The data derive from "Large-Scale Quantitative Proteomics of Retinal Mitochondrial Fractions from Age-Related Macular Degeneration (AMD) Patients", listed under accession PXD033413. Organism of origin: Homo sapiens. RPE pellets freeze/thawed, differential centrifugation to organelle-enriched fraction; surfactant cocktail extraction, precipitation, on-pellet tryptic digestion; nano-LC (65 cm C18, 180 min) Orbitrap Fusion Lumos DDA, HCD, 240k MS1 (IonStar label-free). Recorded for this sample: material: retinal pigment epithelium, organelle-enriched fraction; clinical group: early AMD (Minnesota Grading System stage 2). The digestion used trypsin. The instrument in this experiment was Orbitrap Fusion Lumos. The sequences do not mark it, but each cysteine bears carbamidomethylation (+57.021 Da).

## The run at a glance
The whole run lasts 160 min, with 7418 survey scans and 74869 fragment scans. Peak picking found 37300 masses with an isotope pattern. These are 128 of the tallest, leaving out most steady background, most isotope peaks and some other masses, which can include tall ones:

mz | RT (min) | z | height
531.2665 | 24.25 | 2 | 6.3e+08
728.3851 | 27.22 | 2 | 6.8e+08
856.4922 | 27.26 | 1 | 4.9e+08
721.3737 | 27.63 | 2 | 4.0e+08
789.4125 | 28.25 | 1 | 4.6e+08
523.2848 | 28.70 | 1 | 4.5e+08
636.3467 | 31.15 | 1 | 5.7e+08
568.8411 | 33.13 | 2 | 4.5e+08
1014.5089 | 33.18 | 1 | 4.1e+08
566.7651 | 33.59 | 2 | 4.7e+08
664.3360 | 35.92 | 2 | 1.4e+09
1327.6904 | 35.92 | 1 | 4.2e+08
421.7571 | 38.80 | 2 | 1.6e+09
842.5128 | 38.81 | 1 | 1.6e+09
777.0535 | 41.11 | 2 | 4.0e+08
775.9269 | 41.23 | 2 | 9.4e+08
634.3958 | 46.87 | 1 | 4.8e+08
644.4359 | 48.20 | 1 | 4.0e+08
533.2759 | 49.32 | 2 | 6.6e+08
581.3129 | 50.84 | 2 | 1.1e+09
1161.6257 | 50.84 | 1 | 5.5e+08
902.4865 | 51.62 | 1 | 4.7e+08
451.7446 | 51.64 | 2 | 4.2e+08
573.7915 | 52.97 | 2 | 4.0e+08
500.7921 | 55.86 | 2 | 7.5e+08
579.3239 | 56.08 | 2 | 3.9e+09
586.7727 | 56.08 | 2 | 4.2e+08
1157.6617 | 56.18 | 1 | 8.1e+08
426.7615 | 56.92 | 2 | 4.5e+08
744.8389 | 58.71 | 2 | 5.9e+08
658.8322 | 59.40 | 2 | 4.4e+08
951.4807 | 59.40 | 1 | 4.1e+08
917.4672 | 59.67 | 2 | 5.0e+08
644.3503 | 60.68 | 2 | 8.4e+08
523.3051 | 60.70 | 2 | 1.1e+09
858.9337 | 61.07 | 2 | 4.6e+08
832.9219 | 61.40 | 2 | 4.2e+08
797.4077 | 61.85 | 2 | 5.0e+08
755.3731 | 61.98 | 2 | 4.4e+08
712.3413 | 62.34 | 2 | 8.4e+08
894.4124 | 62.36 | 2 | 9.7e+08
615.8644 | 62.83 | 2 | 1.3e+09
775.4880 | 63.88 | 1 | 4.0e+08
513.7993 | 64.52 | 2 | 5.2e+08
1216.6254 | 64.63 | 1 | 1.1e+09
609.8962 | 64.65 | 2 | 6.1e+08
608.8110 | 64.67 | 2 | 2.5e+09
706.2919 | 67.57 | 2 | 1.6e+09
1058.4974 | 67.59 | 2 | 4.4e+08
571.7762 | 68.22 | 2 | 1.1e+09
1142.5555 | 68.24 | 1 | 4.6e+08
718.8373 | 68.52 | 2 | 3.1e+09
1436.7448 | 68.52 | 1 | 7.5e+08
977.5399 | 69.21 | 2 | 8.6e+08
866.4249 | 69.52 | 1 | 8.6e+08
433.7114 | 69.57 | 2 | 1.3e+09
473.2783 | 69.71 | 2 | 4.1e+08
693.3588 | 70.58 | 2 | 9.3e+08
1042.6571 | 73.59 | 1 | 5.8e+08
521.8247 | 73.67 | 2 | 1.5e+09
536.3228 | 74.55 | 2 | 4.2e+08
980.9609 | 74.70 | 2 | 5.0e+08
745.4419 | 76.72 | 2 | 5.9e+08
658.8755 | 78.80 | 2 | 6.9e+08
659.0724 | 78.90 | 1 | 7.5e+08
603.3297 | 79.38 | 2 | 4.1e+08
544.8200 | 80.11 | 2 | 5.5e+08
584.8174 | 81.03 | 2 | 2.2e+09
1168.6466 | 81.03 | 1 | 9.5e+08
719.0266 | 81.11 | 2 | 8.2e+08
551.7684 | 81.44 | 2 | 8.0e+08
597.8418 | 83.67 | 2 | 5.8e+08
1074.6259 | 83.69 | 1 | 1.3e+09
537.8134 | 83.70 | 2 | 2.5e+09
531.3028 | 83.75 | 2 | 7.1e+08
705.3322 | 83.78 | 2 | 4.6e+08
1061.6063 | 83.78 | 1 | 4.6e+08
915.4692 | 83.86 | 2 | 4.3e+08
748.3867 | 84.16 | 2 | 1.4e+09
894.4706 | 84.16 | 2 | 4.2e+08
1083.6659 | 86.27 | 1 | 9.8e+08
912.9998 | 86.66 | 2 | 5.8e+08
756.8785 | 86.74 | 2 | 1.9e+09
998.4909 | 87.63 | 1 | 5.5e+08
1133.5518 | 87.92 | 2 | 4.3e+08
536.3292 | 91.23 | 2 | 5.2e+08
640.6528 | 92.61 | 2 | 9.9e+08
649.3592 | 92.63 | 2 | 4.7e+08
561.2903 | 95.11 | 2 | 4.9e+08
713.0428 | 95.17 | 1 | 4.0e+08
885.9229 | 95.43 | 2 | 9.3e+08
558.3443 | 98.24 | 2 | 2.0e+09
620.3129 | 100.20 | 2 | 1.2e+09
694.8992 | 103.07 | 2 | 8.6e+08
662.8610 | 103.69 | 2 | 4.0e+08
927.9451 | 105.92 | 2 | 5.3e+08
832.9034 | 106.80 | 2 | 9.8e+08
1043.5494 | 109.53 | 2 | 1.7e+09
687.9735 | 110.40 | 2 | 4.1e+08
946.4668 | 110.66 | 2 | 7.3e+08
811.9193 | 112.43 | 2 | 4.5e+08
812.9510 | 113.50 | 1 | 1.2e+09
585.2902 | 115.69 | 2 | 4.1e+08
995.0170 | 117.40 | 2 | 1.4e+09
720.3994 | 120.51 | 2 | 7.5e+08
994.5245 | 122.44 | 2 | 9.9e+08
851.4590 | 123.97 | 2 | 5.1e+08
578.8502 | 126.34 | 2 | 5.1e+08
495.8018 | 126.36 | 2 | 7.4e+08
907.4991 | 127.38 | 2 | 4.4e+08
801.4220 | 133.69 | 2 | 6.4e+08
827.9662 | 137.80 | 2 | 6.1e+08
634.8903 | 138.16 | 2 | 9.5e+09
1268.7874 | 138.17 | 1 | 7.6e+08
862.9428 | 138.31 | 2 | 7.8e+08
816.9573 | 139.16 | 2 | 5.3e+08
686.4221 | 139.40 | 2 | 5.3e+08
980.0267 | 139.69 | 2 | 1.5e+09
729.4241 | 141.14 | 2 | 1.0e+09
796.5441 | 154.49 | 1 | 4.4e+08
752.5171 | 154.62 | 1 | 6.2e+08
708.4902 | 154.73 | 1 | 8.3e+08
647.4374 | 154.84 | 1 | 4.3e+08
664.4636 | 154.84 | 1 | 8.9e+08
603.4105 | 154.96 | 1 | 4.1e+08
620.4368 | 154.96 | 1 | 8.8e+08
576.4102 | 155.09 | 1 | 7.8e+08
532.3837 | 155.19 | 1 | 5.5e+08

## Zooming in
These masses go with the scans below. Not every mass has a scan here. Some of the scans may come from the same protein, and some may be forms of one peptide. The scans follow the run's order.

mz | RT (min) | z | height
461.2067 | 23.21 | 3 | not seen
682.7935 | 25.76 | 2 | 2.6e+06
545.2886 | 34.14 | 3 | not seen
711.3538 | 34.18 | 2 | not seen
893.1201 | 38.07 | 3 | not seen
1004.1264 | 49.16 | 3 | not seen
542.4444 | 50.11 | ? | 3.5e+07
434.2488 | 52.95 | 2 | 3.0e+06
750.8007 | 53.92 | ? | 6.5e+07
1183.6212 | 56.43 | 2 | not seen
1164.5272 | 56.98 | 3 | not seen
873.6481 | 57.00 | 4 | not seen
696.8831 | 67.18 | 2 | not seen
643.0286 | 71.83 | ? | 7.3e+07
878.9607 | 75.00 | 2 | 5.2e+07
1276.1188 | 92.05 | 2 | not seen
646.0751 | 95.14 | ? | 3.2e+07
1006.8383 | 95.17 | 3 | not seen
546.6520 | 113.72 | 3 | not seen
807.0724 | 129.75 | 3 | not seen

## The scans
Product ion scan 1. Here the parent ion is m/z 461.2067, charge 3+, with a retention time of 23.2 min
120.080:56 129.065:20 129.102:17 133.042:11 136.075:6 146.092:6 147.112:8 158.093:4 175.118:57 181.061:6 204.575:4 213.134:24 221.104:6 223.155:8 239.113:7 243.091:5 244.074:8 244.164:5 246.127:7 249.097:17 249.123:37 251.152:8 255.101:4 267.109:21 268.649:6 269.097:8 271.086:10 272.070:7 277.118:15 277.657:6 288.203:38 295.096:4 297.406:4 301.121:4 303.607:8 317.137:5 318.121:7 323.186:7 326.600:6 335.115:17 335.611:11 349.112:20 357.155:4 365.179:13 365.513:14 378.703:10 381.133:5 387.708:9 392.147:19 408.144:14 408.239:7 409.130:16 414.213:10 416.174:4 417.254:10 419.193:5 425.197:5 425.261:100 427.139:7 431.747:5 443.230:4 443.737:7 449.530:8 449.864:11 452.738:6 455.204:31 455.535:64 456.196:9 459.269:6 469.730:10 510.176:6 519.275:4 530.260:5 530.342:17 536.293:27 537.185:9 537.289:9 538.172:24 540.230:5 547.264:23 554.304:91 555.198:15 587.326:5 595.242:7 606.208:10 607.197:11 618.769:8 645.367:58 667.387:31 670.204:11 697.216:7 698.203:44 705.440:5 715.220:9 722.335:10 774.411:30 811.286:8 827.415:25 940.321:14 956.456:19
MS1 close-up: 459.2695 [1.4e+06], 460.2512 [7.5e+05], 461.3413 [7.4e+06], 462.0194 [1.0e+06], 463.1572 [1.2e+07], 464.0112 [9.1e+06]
Hits:
#1 QCHECIEHIR [99%]
Peak annotations: 425.261: y3, 554.304: y4, 455.535: precursor-NH3³⁺, 175.118: y1, 698.203: b5-NH3, 288.203: y2, 667.387: y5, 455.204: precursor-H2O³⁺, 536.293: y4-H2O, 827.415: y6, 213.134: y3²⁺, 538.172: b4-NH3, 547.264: y8²⁺, 267.109: internal HE, 349.112: b5-H2O²⁺, 956.456: y7, 249.097: internal HE-H2O, 409.130: b3-NH3, 555.198: b4, 408.144: b3-H2O, 365.513: y8³⁺ iso1, 940.321: b7-NH3, 365.179: y8³⁺, 133.042: imm. C(cam), 469.730: y7-H2O²⁺, 271.086: b2-H2O, 414.213: y6²⁺, 537.185: b4-H2O, 618.769: y9-NH3²⁺, 811.286: b6-NH3, 223.155: internal HI-CO, 251.152: internal HI, 269.097: b4-H2O²⁺, 595.242: b9-H2O²⁺, 427.139: internal CHE, 408.239: y3-NH3, 272.070: b2-NH3, 697.216: b5-H2O, 239.113: internal HE-CO, 268.649: y4-H2O²⁺, 277.657: y4²⁺, 204.575: b3-H2O²⁺, 158.093: y1-NH3

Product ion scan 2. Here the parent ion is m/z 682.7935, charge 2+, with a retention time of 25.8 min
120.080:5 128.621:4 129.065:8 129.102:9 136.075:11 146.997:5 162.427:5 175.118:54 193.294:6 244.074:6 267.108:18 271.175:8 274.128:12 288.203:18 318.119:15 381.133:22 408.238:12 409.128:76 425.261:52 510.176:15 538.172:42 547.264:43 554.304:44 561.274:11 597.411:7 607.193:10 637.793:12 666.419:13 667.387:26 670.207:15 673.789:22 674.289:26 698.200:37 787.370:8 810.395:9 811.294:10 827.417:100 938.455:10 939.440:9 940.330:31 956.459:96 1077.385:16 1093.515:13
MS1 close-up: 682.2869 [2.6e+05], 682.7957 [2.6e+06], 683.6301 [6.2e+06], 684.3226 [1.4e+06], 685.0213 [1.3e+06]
Relative to scan 1, the neutral mass is about 17.03 Da lighter. The peaks in common include scan 1's y1, y2, y3, y4, y5, y6, y7 and y8²⁺. Shifted by that mass: scan 1's b4 to 538.172.
Hits:
#1 [Gln->pyro-Glu]-QCHECIEHIR [99%]
Peak annotations: 827.417: y6, 956.459: y7, 409.128: b3, 175.118: y1, 425.261: y3, 554.304: y4, 547.264: y8²⁺, 538.172: b4, 698.200: b5, 940.330: b7, 674.289: precursor-H2O²⁺ iso1, 667.387: y5, 673.789: precursor-H2O²⁺, 381.133: a3, 267.108: internal HE, 288.203: y2, 1077.385: b8, 670.207: a5, 510.176: a4, 1093.515: y8, 408.238: y3-NH3, 938.455: y7-H2O, 939.440: y7-NH3, 810.395: y6-NH3, 271.175: y2-NH3, 244.074: a2

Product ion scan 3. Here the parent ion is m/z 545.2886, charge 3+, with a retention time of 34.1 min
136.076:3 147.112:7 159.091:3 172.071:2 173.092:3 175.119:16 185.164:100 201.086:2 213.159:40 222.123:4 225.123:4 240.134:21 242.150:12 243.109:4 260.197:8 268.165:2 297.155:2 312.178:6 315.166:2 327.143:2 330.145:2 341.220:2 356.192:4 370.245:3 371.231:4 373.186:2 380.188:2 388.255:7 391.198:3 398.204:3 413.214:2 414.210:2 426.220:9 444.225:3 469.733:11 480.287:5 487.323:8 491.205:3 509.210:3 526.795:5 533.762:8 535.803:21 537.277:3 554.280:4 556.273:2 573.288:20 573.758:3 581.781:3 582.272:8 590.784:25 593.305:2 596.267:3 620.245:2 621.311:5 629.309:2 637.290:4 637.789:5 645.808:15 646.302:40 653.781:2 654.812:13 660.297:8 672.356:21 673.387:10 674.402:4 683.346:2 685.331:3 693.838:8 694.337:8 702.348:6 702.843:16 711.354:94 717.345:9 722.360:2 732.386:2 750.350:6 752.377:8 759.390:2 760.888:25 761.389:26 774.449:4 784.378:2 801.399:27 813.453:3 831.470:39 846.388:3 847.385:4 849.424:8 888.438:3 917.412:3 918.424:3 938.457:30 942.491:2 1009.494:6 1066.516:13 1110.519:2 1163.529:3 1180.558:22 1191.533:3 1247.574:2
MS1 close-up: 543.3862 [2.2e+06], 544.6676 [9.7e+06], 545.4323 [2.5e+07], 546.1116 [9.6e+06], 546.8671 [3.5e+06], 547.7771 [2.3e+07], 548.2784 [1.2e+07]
Hits:
#1 IVLQNGAHEVFNHR [99%]
Peak annotations: 185.164: a2, 711.354: y12²⁺, 646.302: y11-NH3²⁺, 213.159: b2, 938.457: y7, 801.399: y6, 761.389: y13²⁺ iso1, 590.784: y10²⁺, 760.888: y13²⁺, 1180.558: y10, 672.356: y5, 573.288: y4, 175.119: y1, 702.843: y12-NH3²⁺, 645.808: y11-H2O²⁺, 1066.516: y9, 654.812: y11²⁺, 242.150: internal LQ, 469.733: y7²⁺, 426.220: y3, 533.762: y9²⁺, 582.272: y10-NH3²⁺, 752.377: y13-NH3²⁺, 1009.494: y8, 702.348: y12-H2O²⁺, 312.178: y2, 243.109: internal QN, 356.192: internal LQN, 1163.529: y10-NH3, 581.781: y10-H2O²⁺, 341.220: internal VLQ, 784.378: y6-NH3, 413.214: internal LQNG, 172.071: internal NG

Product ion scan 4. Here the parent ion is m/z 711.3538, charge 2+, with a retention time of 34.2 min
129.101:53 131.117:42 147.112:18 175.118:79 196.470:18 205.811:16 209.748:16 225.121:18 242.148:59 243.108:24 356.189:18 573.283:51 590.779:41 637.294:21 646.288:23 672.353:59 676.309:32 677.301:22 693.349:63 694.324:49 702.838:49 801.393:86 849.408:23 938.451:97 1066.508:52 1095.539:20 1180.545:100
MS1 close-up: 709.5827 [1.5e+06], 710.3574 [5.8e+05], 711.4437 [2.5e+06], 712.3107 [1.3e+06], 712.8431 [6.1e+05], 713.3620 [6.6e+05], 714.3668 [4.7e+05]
Against scan 3, the neutral mass is about 212.15 Da lighter. Shared peaks include that scan's y1, y4, y5, y6, y7, y9, y10 and y10²⁺.
Hits:
#1 LQNGAHEVFNHR [99%]
Peak annotations: 1180.545: y10, 938.451: y7, 801.393: y6, 175.118: y1, 672.353: y5, 242.148: b2, 1066.508: y9, 573.283: y4, 702.838: precursor-NH3²⁺, 590.779: y10²⁺, 243.108: internal QN, 849.408: b8, 646.288: y11-NH3²⁺, 356.189: b3, 225.121: b2-NH3

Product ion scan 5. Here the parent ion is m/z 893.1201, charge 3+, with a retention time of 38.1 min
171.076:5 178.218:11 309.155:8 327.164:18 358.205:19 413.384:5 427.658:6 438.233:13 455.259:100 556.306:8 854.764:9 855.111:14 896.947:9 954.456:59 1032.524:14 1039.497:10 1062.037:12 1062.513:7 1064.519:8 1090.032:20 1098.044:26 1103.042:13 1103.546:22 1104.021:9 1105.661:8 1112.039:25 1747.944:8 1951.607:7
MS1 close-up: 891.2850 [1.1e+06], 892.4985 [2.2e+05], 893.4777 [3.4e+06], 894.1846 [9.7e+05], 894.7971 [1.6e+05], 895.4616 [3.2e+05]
Hits:
#1 DGIARPEEGRPVVSGTGNDITTPPNK [60%]
Peak annotations: 455.259: y4, 954.456: b19²⁺, 1112.039: b22²⁺, 1103.546: b22-H2O²⁺ iso1, 358.205: y3, 1103.042: b22-H2O²⁺, 438.233: y4-NH3, 1039.497: y10-NH3, 896.947: b18²⁺, 556.306: y5, 309.155: internal PPN

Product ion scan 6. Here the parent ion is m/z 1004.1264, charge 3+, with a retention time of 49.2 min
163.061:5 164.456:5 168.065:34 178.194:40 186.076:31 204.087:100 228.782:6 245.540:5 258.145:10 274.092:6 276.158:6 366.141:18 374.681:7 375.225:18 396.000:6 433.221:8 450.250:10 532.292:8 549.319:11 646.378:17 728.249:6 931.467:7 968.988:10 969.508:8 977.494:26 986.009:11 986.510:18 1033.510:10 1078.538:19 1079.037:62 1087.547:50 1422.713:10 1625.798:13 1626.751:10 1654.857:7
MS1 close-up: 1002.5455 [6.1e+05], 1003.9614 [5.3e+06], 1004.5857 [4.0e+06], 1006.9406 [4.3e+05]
Hits:
#1 QAIHVGNQTFNDGTIVEK plus an N-glycan near 1038 Da; its composition is open, taking the precursor as the M+1 isotope peak [90%]
Peak annotations: 204.087: oxonium HexNAc, 1087.547: Y1²⁺, 168.065: oxonium HexNAc-2H2O, 186.076: oxonium HexNAc-H2O, 1078.538: b10-H2O, 366.141: oxonium HexHexNAc, 375.225: y3, 986.510: Y0²⁺ iso1, 646.378: y6, 549.319: b5, 986.009: Y0²⁺, 450.250: b4, 1422.713: y13, 258.145: y2-H2O, 433.221: b4-NH3, 532.292: b5-NH3, 931.467: b9-H2O, 276.158: y2

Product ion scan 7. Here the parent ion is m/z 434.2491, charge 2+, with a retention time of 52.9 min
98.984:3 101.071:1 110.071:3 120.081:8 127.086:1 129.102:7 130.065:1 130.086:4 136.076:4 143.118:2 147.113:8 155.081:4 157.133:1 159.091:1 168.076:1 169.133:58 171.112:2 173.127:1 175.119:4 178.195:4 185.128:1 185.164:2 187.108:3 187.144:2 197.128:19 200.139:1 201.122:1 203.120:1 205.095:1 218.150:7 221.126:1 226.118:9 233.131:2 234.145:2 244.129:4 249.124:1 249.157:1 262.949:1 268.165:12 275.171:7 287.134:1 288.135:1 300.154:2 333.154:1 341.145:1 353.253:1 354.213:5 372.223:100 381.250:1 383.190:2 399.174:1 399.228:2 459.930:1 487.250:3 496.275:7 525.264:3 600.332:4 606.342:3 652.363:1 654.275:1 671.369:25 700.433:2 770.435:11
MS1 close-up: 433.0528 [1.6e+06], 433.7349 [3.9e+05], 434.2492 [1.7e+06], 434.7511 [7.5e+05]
Hits:
#1 PVALDPGAK [99%]
Peak annotations: 372.223: y4, 169.133: a2, 671.369: y7, 197.128: b2, 268.165: b3, 770.435: y8, 226.118: internal PGA, 147.113: y1, 496.275: b5, 129.102: y1-H2O, 218.150: y2, 275.171: y3, 354.213: y4-H2O, 130.086: y1-NH3, 155.081: internal PG, 600.332: y6, 244.129: y5²⁺, 487.250: y5, 171.112: internal VA, 300.154: internal ALD, 143.118: internal VA-CO, 383.190: internal LDPG, 200.139: y2-H2O, 127.086: internal PG-CO, 381.250: b4, 341.145: internal DPGA, 201.122: y2-NH3, 353.253: a4, 157.133: internal AL-CO, 185.128: internal AL

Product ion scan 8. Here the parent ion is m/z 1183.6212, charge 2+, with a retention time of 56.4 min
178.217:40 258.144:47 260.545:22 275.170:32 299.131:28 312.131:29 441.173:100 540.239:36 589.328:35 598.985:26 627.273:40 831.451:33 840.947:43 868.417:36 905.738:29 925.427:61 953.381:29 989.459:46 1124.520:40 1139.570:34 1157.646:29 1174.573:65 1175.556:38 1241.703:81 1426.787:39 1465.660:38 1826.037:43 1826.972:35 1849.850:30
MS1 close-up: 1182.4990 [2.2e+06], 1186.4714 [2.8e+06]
Hits:
#1 SSHEVSLQAGQPVTILEAQDKK picked at isotope +1 [90%]
Peak annotations: 441.173: b4, 1241.703: y11, 1124.520: b11, 627.273: b6, 1426.787: y13, 868.417: b8, 540.239: b5, 589.328: y5, 831.451: y7, 312.131: b3

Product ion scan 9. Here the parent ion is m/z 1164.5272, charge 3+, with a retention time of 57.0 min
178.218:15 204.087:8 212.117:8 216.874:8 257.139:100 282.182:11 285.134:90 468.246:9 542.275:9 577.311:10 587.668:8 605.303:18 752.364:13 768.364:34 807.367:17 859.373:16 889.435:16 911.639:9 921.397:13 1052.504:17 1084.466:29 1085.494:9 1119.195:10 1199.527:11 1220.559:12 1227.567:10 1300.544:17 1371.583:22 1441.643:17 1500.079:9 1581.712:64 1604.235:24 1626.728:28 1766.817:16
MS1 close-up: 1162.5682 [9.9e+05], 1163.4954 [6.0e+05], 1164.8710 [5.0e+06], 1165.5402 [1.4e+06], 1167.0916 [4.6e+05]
Hits:
#1 HFPEAGIHYPDSTTGDGKPLATDYNGNCSLEK [90%]
Peak annotations: 257.139: a2, 285.134: b2, 1581.712: y14, 768.364: b14-H2O²⁺, 1084.466: y9, 1604.235: y30²⁺, 1371.583: y12, 605.303: internal PEAGIH, 1300.544: y11, 807.367: y7, 1052.504: b9, 1766.817: y16, 889.435: b8, 752.364: b7, 921.397: y8, 1220.559: y23²⁺, 282.182: internal PLA, 468.246: internal PEAGI

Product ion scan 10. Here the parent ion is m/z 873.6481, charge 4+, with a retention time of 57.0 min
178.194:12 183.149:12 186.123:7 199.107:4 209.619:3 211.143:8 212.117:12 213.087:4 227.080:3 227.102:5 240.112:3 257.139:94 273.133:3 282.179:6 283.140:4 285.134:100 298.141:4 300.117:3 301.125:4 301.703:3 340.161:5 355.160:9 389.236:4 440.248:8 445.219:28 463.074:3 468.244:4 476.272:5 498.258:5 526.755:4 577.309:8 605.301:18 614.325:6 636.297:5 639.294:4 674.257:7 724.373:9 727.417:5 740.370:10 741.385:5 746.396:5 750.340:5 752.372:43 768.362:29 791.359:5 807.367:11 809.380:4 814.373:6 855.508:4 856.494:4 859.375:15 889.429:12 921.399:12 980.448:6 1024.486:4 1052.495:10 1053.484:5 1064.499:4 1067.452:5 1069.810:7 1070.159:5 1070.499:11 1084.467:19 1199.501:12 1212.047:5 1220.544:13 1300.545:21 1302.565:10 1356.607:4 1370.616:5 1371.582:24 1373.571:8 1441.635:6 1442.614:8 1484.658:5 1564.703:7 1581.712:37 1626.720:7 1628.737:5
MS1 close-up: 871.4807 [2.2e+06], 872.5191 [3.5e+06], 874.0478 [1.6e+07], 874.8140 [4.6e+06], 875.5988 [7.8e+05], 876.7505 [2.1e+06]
Same neutral mass as scan 9, at another charge and at about the same time. Recurring here: scan 9's b9, y7, y8, y9, y11, y12, y14 and y23²⁺.
Hits:
#1 HFPEAGIHYPDSTTGDGKPLATDYNGNCSLEK [99%]
Peak annotations: 285.134: b2, 257.139: a2, 752.372: b7, 1581.712: y14, 768.362: b14-H2O²⁺, 445.219: b8²⁺, 1371.582: y12, 1300.545: y11, 1084.467: y9, 605.301: internal PEAGIH, 1220.544: y23²⁺, 921.399: y8, 183.149: internal PL-CO, 889.429: b8, 1199.501: y10, 807.367: y7, 1052.495: b9, 724.373: a7, 355.160: internal PEAG, 211.143: internal PL, 186.123: internal GK, 1564.703: y14-NH3, 1069.810: y30³⁺, 282.179: internal PLA, 636.297: y5, 750.340: y6, 476.272: y4, 1212.047: y23-NH3²⁺, 1067.452: y9-NH3, 791.359: y14²⁺, 498.258: internal PLATD, 1370.616: y25²⁺, 1484.658: y13, 227.102: internal PE, 389.236: y3, 199.107: internal PE-CO, 468.244: internal PEAGI, 639.294: b6, 526.755: b9²⁺, 298.141: internal PEA, 213.087: internal PD, 300.117: internal PDS

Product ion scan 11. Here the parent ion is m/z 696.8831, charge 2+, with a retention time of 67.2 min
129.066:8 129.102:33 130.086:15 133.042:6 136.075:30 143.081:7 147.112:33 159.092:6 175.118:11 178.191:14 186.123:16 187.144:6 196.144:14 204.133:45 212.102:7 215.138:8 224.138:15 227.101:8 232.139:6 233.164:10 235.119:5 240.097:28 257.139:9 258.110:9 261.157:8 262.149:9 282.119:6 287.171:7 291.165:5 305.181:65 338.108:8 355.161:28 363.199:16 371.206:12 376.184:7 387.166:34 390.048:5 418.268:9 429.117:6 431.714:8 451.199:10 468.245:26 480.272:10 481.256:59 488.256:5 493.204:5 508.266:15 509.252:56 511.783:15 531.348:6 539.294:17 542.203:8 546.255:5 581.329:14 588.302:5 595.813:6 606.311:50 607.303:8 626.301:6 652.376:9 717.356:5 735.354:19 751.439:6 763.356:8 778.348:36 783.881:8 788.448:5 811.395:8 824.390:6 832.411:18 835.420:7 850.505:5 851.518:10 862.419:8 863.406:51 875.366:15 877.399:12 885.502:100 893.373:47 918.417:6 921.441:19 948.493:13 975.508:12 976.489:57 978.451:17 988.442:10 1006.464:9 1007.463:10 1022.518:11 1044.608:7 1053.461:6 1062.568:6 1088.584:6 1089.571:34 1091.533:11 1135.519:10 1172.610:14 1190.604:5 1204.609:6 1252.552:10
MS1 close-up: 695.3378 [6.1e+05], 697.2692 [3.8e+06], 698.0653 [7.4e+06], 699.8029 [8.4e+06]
Hits:
#1 KQCTRVTTLTGK [90%]
Peak annotations: 305.181: y3, 204.133: y2, 129.102: y1-H2O, 147.112: y1, 186.123: y2-H2O, 130.086: y1-NH3, 1172.610: b10-NH3, 975.508: b8, 480.272: y9-NH3²⁺, 418.268: y4, 287.171: y3-H2O, 1088.584: b9, 133.042: imm. C(cam), 488.256: b8²⁺

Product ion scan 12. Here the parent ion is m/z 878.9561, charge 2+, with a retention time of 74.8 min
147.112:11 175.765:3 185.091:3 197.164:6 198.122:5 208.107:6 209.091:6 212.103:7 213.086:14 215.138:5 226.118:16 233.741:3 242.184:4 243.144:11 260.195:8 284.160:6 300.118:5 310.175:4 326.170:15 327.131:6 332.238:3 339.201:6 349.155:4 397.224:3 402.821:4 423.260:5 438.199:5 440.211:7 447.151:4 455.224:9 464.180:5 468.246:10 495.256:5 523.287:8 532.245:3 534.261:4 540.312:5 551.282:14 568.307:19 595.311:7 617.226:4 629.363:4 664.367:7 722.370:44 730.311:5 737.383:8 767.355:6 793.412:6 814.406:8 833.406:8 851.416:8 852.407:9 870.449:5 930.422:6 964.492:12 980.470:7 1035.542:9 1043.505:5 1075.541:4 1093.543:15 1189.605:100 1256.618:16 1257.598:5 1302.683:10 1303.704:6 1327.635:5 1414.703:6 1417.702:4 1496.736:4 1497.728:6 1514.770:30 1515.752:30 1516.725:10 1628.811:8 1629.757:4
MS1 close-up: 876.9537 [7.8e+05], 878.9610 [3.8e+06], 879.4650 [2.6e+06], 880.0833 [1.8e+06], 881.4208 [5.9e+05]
Hits:
#1 KITSAYLQDIENAYK [99%]
Peak annotations: 1515.752: y13, 1256.618: y10, 1093.543: y9, 147.112: y1, 852.407: y7, 1628.811: y14, 737.383: y6, 980.470: y8, 664.367: b6, 1414.703: y12, 1497.728: y13-H2O, 870.449: precursor-NH3²⁺, 495.256: y4, 1327.635: y11, 310.175: y2, 242.184: b2, 1075.541: y9-H2O

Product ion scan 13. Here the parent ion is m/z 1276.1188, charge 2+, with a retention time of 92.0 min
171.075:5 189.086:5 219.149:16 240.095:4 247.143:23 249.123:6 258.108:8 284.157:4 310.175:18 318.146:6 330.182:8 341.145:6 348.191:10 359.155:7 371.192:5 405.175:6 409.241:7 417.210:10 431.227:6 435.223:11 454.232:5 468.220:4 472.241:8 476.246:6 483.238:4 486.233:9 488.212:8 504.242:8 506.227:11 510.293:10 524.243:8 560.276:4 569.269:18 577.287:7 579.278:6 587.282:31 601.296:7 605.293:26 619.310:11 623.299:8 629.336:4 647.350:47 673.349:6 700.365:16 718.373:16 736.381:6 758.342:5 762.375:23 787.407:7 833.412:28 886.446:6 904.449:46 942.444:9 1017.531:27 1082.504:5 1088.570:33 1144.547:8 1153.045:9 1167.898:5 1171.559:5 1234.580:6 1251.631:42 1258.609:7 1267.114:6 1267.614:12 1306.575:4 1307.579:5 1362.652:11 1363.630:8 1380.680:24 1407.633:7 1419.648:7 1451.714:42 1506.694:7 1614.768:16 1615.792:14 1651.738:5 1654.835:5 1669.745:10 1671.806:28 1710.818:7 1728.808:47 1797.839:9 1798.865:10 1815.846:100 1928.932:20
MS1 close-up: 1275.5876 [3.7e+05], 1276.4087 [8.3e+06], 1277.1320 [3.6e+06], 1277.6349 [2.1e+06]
Hits:
#1 VFTSSTISGGYAEYALAADHTVYK [99%]
Peak annotations: 1815.846: y17, 1728.808: y16, 647.350: y5, 904.449: y8, 1451.714: y13, 1251.631: y11, 1088.570: y10, 833.412: y7, 1671.806: y15, 1017.531: y9, 605.293: b6-H2O, 1380.680: y12, 762.375: y6, 247.143: b2, 1928.932: y18, 310.175: y2, 219.149: a2, 1614.768: y14, 718.373: b7-H2O, 1267.614: precursor-NH3²⁺, 1362.652: y12-H2O, 435.223: b4, 417.210: b4-H2O, 510.293: y4, 348.191: b3, 1797.839: y17-H2O, 1153.045: y22²⁺, 258.108: internal AAD, 330.182: b3-H2O, 504.242: b5-H2O, 1144.547: y22-NH3²⁺, 623.299: b6, 409.241: y3, 1710.818: y16-H2O, 1267.114: precursor-H2O²⁺, 736.381: b7, 886.446: y8-H2O, 249.123: internal FT, 189.086: internal TS, 1171.559: b12, 1082.504: b11-H2O, 171.075: internal TS-H2O, 371.192: internal LAAD, 629.336: y5-H2O

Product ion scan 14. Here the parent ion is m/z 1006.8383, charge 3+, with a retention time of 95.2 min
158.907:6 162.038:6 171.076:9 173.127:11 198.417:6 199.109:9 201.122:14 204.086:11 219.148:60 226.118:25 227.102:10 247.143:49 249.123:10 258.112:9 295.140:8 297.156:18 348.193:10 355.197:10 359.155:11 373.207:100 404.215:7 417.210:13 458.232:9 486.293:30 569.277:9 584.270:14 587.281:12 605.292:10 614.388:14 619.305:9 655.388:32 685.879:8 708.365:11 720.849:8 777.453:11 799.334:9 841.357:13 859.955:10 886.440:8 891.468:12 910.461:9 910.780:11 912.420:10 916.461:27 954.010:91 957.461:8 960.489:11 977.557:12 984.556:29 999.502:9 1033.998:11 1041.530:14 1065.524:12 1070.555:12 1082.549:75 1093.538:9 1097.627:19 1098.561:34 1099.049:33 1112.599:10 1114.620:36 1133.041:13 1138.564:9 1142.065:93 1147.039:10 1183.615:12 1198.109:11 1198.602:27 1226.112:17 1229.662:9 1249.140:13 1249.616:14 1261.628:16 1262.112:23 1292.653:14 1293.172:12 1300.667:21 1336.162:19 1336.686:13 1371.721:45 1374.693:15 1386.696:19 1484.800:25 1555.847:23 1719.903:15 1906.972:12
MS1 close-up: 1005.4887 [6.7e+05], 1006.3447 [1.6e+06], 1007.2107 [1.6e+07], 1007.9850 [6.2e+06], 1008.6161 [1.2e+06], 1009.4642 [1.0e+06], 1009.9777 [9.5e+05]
Against scan 13, this peptide measures about 467.27 Da heavier. Shared peaks include scan 13's b2 and b3. Shifted by that mass: scan 13's y2 to 777.453 (y6 here), y4 to 977.557 (y8 here), y5 to 1114.620 (y9 here), y6 to 1229.662 (y10 here), y7 to 1300.667 (y11 here).
Hits:
#1 VFTSSTISGGYAEYALAADHTVYKLPEK [99%]
Peak annotations: 373.207: y3, 1142.065: y21²⁺, 219.148: a2, 247.143: b2, 1371.721: y12, 1114.620: y9, 1098.561: y20²⁺, 486.293: y4, 1198.602: y22²⁺, 1484.800: y13, 1555.847: y14, 1300.667: y11, 1336.162: y25²⁺, 1386.696: y26²⁺, 1041.530: y18²⁺, 614.388: y5, 1292.653: y24²⁺, 201.122: internal IS, 1249.140: y23²⁺, 1133.041: y21-H2O²⁺, 417.210: b4-H2O, 977.557: y8, 777.453: y6, 173.127: internal IS-CO, 227.102: internal PE, 348.193: b3, 859.955: y15²⁺, 355.197: y3-H2O, 249.123: internal FT, 605.292: b6-H2O, 1229.662: y10, 199.109: internal PE-CO

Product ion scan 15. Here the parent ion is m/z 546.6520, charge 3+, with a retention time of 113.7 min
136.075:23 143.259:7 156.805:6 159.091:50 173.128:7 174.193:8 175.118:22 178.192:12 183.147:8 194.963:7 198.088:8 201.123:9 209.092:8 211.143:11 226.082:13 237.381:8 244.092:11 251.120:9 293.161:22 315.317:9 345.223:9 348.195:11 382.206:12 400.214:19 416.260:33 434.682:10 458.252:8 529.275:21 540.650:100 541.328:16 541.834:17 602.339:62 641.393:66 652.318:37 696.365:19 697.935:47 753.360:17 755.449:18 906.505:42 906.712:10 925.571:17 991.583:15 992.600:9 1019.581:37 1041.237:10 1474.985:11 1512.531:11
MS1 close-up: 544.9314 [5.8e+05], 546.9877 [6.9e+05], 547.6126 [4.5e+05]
Hits:
#1 QDLSLRPLIWAAVR [99%]
Peak annotations: 540.650: precursor-H2O³⁺, 641.393: y11²⁺, 602.339: y5, 159.091: imm. W, 697.935: y12²⁺, 906.505: b8-NH3, 1019.581: b9-NH3, 416.260: y4, 293.161: y5-NH3²⁺, 175.118: y1, 696.365: b6-NH3, 755.449: y13²⁺, 925.571: y8, 541.834: y9²⁺ iso1, 541.328: y9²⁺, 226.082: b2-H2O, 244.092: b2, 211.143: internal PL, 348.195: b6-H2O²⁺, 201.123: internal LS, 345.223: y3, 183.147: internal PL-CO, 173.128: internal LS-CO

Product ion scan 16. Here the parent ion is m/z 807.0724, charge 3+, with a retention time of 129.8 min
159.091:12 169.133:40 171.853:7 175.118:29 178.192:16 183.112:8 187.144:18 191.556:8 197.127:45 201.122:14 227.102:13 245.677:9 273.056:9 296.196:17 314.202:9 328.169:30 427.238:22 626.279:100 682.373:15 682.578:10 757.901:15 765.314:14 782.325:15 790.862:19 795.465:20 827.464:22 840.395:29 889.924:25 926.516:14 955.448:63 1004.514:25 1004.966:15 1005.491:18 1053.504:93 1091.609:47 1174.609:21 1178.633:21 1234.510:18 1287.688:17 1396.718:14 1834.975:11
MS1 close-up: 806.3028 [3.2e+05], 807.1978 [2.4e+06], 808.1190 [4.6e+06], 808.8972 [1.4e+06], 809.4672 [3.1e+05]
Hits:
#1 LSIPVMVVTLDPTRDQCFGDR [99%]
Peak annotations: 626.279: y10²⁺, 1053.504: y18²⁺, 955.448: y16²⁺, 197.127: internal PV, 169.133: internal PV-CO, 328.169: internal PVM, 840.395: y14²⁺, 175.118: y1, 889.924: y15²⁺, 427.238: internal PVMV, 790.862: y13²⁺, 1234.510: y10-NH3, 296.196: b3-H2O, 1004.966: y17²⁺, 782.325: y6, 201.122: b2, 314.202: b3, 183.112: b2-H2O
Probably co-isolated: ISALQSAGVVVSMSPAQLGTTIYK (3+), giving 682.373: y6, 827.464: b9, 1091.609: y10, 1178.633: y11, 1396.718: y13

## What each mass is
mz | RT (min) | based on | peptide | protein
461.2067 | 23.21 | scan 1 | QCHECIEHIR | CPVL
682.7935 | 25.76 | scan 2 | [Gln->pyro-Glu]-QCHECIEHIR | CPVL
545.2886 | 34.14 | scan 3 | IVLQNGAHEVFNHR | CRYZ
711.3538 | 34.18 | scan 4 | LQNGAHEVFNHR | CRYZ
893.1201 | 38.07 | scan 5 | DGIARPEEGRPVVSGTGNDITTPPNK (uncertain) | MAP4, if the peptide is right
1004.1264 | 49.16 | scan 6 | QAIHVGNQTFNDGTIVEK, glycosylated (about 1038 Da of glycan, composition uncertain), taking the precursor as the M+1 isotope peak | CPVL
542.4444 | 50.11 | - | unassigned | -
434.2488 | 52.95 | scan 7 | PVALDPGAK | RPN1
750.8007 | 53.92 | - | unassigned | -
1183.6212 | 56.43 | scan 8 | SSHEVSLQAGQPVTILEAQDKK picked at isotope +1 | ARHGEF37
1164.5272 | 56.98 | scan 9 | HFPEAGIHYPDSTTGDGKPLATDYNGNCSLEK | NDUFA10
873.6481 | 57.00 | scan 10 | HFPEAGIHYPDSTTGDGKPLATDYNGNCSLEK | NDUFA10
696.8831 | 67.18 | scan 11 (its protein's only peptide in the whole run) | KQCTRVTTLTGK | DUSP19 (rests on one peptide)
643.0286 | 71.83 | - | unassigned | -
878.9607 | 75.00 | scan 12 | KITSAYLQDIENAYK | NDUFA10
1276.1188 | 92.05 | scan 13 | VFTSSTISGGYAEYALAADHTVYK | CRYZ
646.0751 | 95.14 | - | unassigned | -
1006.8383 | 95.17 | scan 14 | VFTSSTISGGYAEYALAADHTVYKLPEK | CRYZ
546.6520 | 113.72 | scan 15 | QDLSLRPLIWAAVR | FCSK
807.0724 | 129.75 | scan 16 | LSIPVMVVTLDPTRDQCFGDR | TMEM259

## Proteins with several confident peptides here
- Scans 1, 2 and 6: 2 peptides of Probable serine carboxypeptidase CPVL (CPVL, Q9H3G5). These scans cover residues 270-279 and 340-357 of its 476 residues.
- Scans 3, 4, 13 and 14: 4 peptides of Quinone oxidoreductase (CRYZ, Q08257). These scans cover residues 93-120 and 188-201 of its 329 residues.
- Scans 9, 10 and 12: 2 peptides of NADH dehydrogenase [ubiquinone] 1 alpha subcomplex subunit 10, mitochondrial (NDUFA10, O95299). These scans cover residues 85-116 and 228-242 of its 355 residues.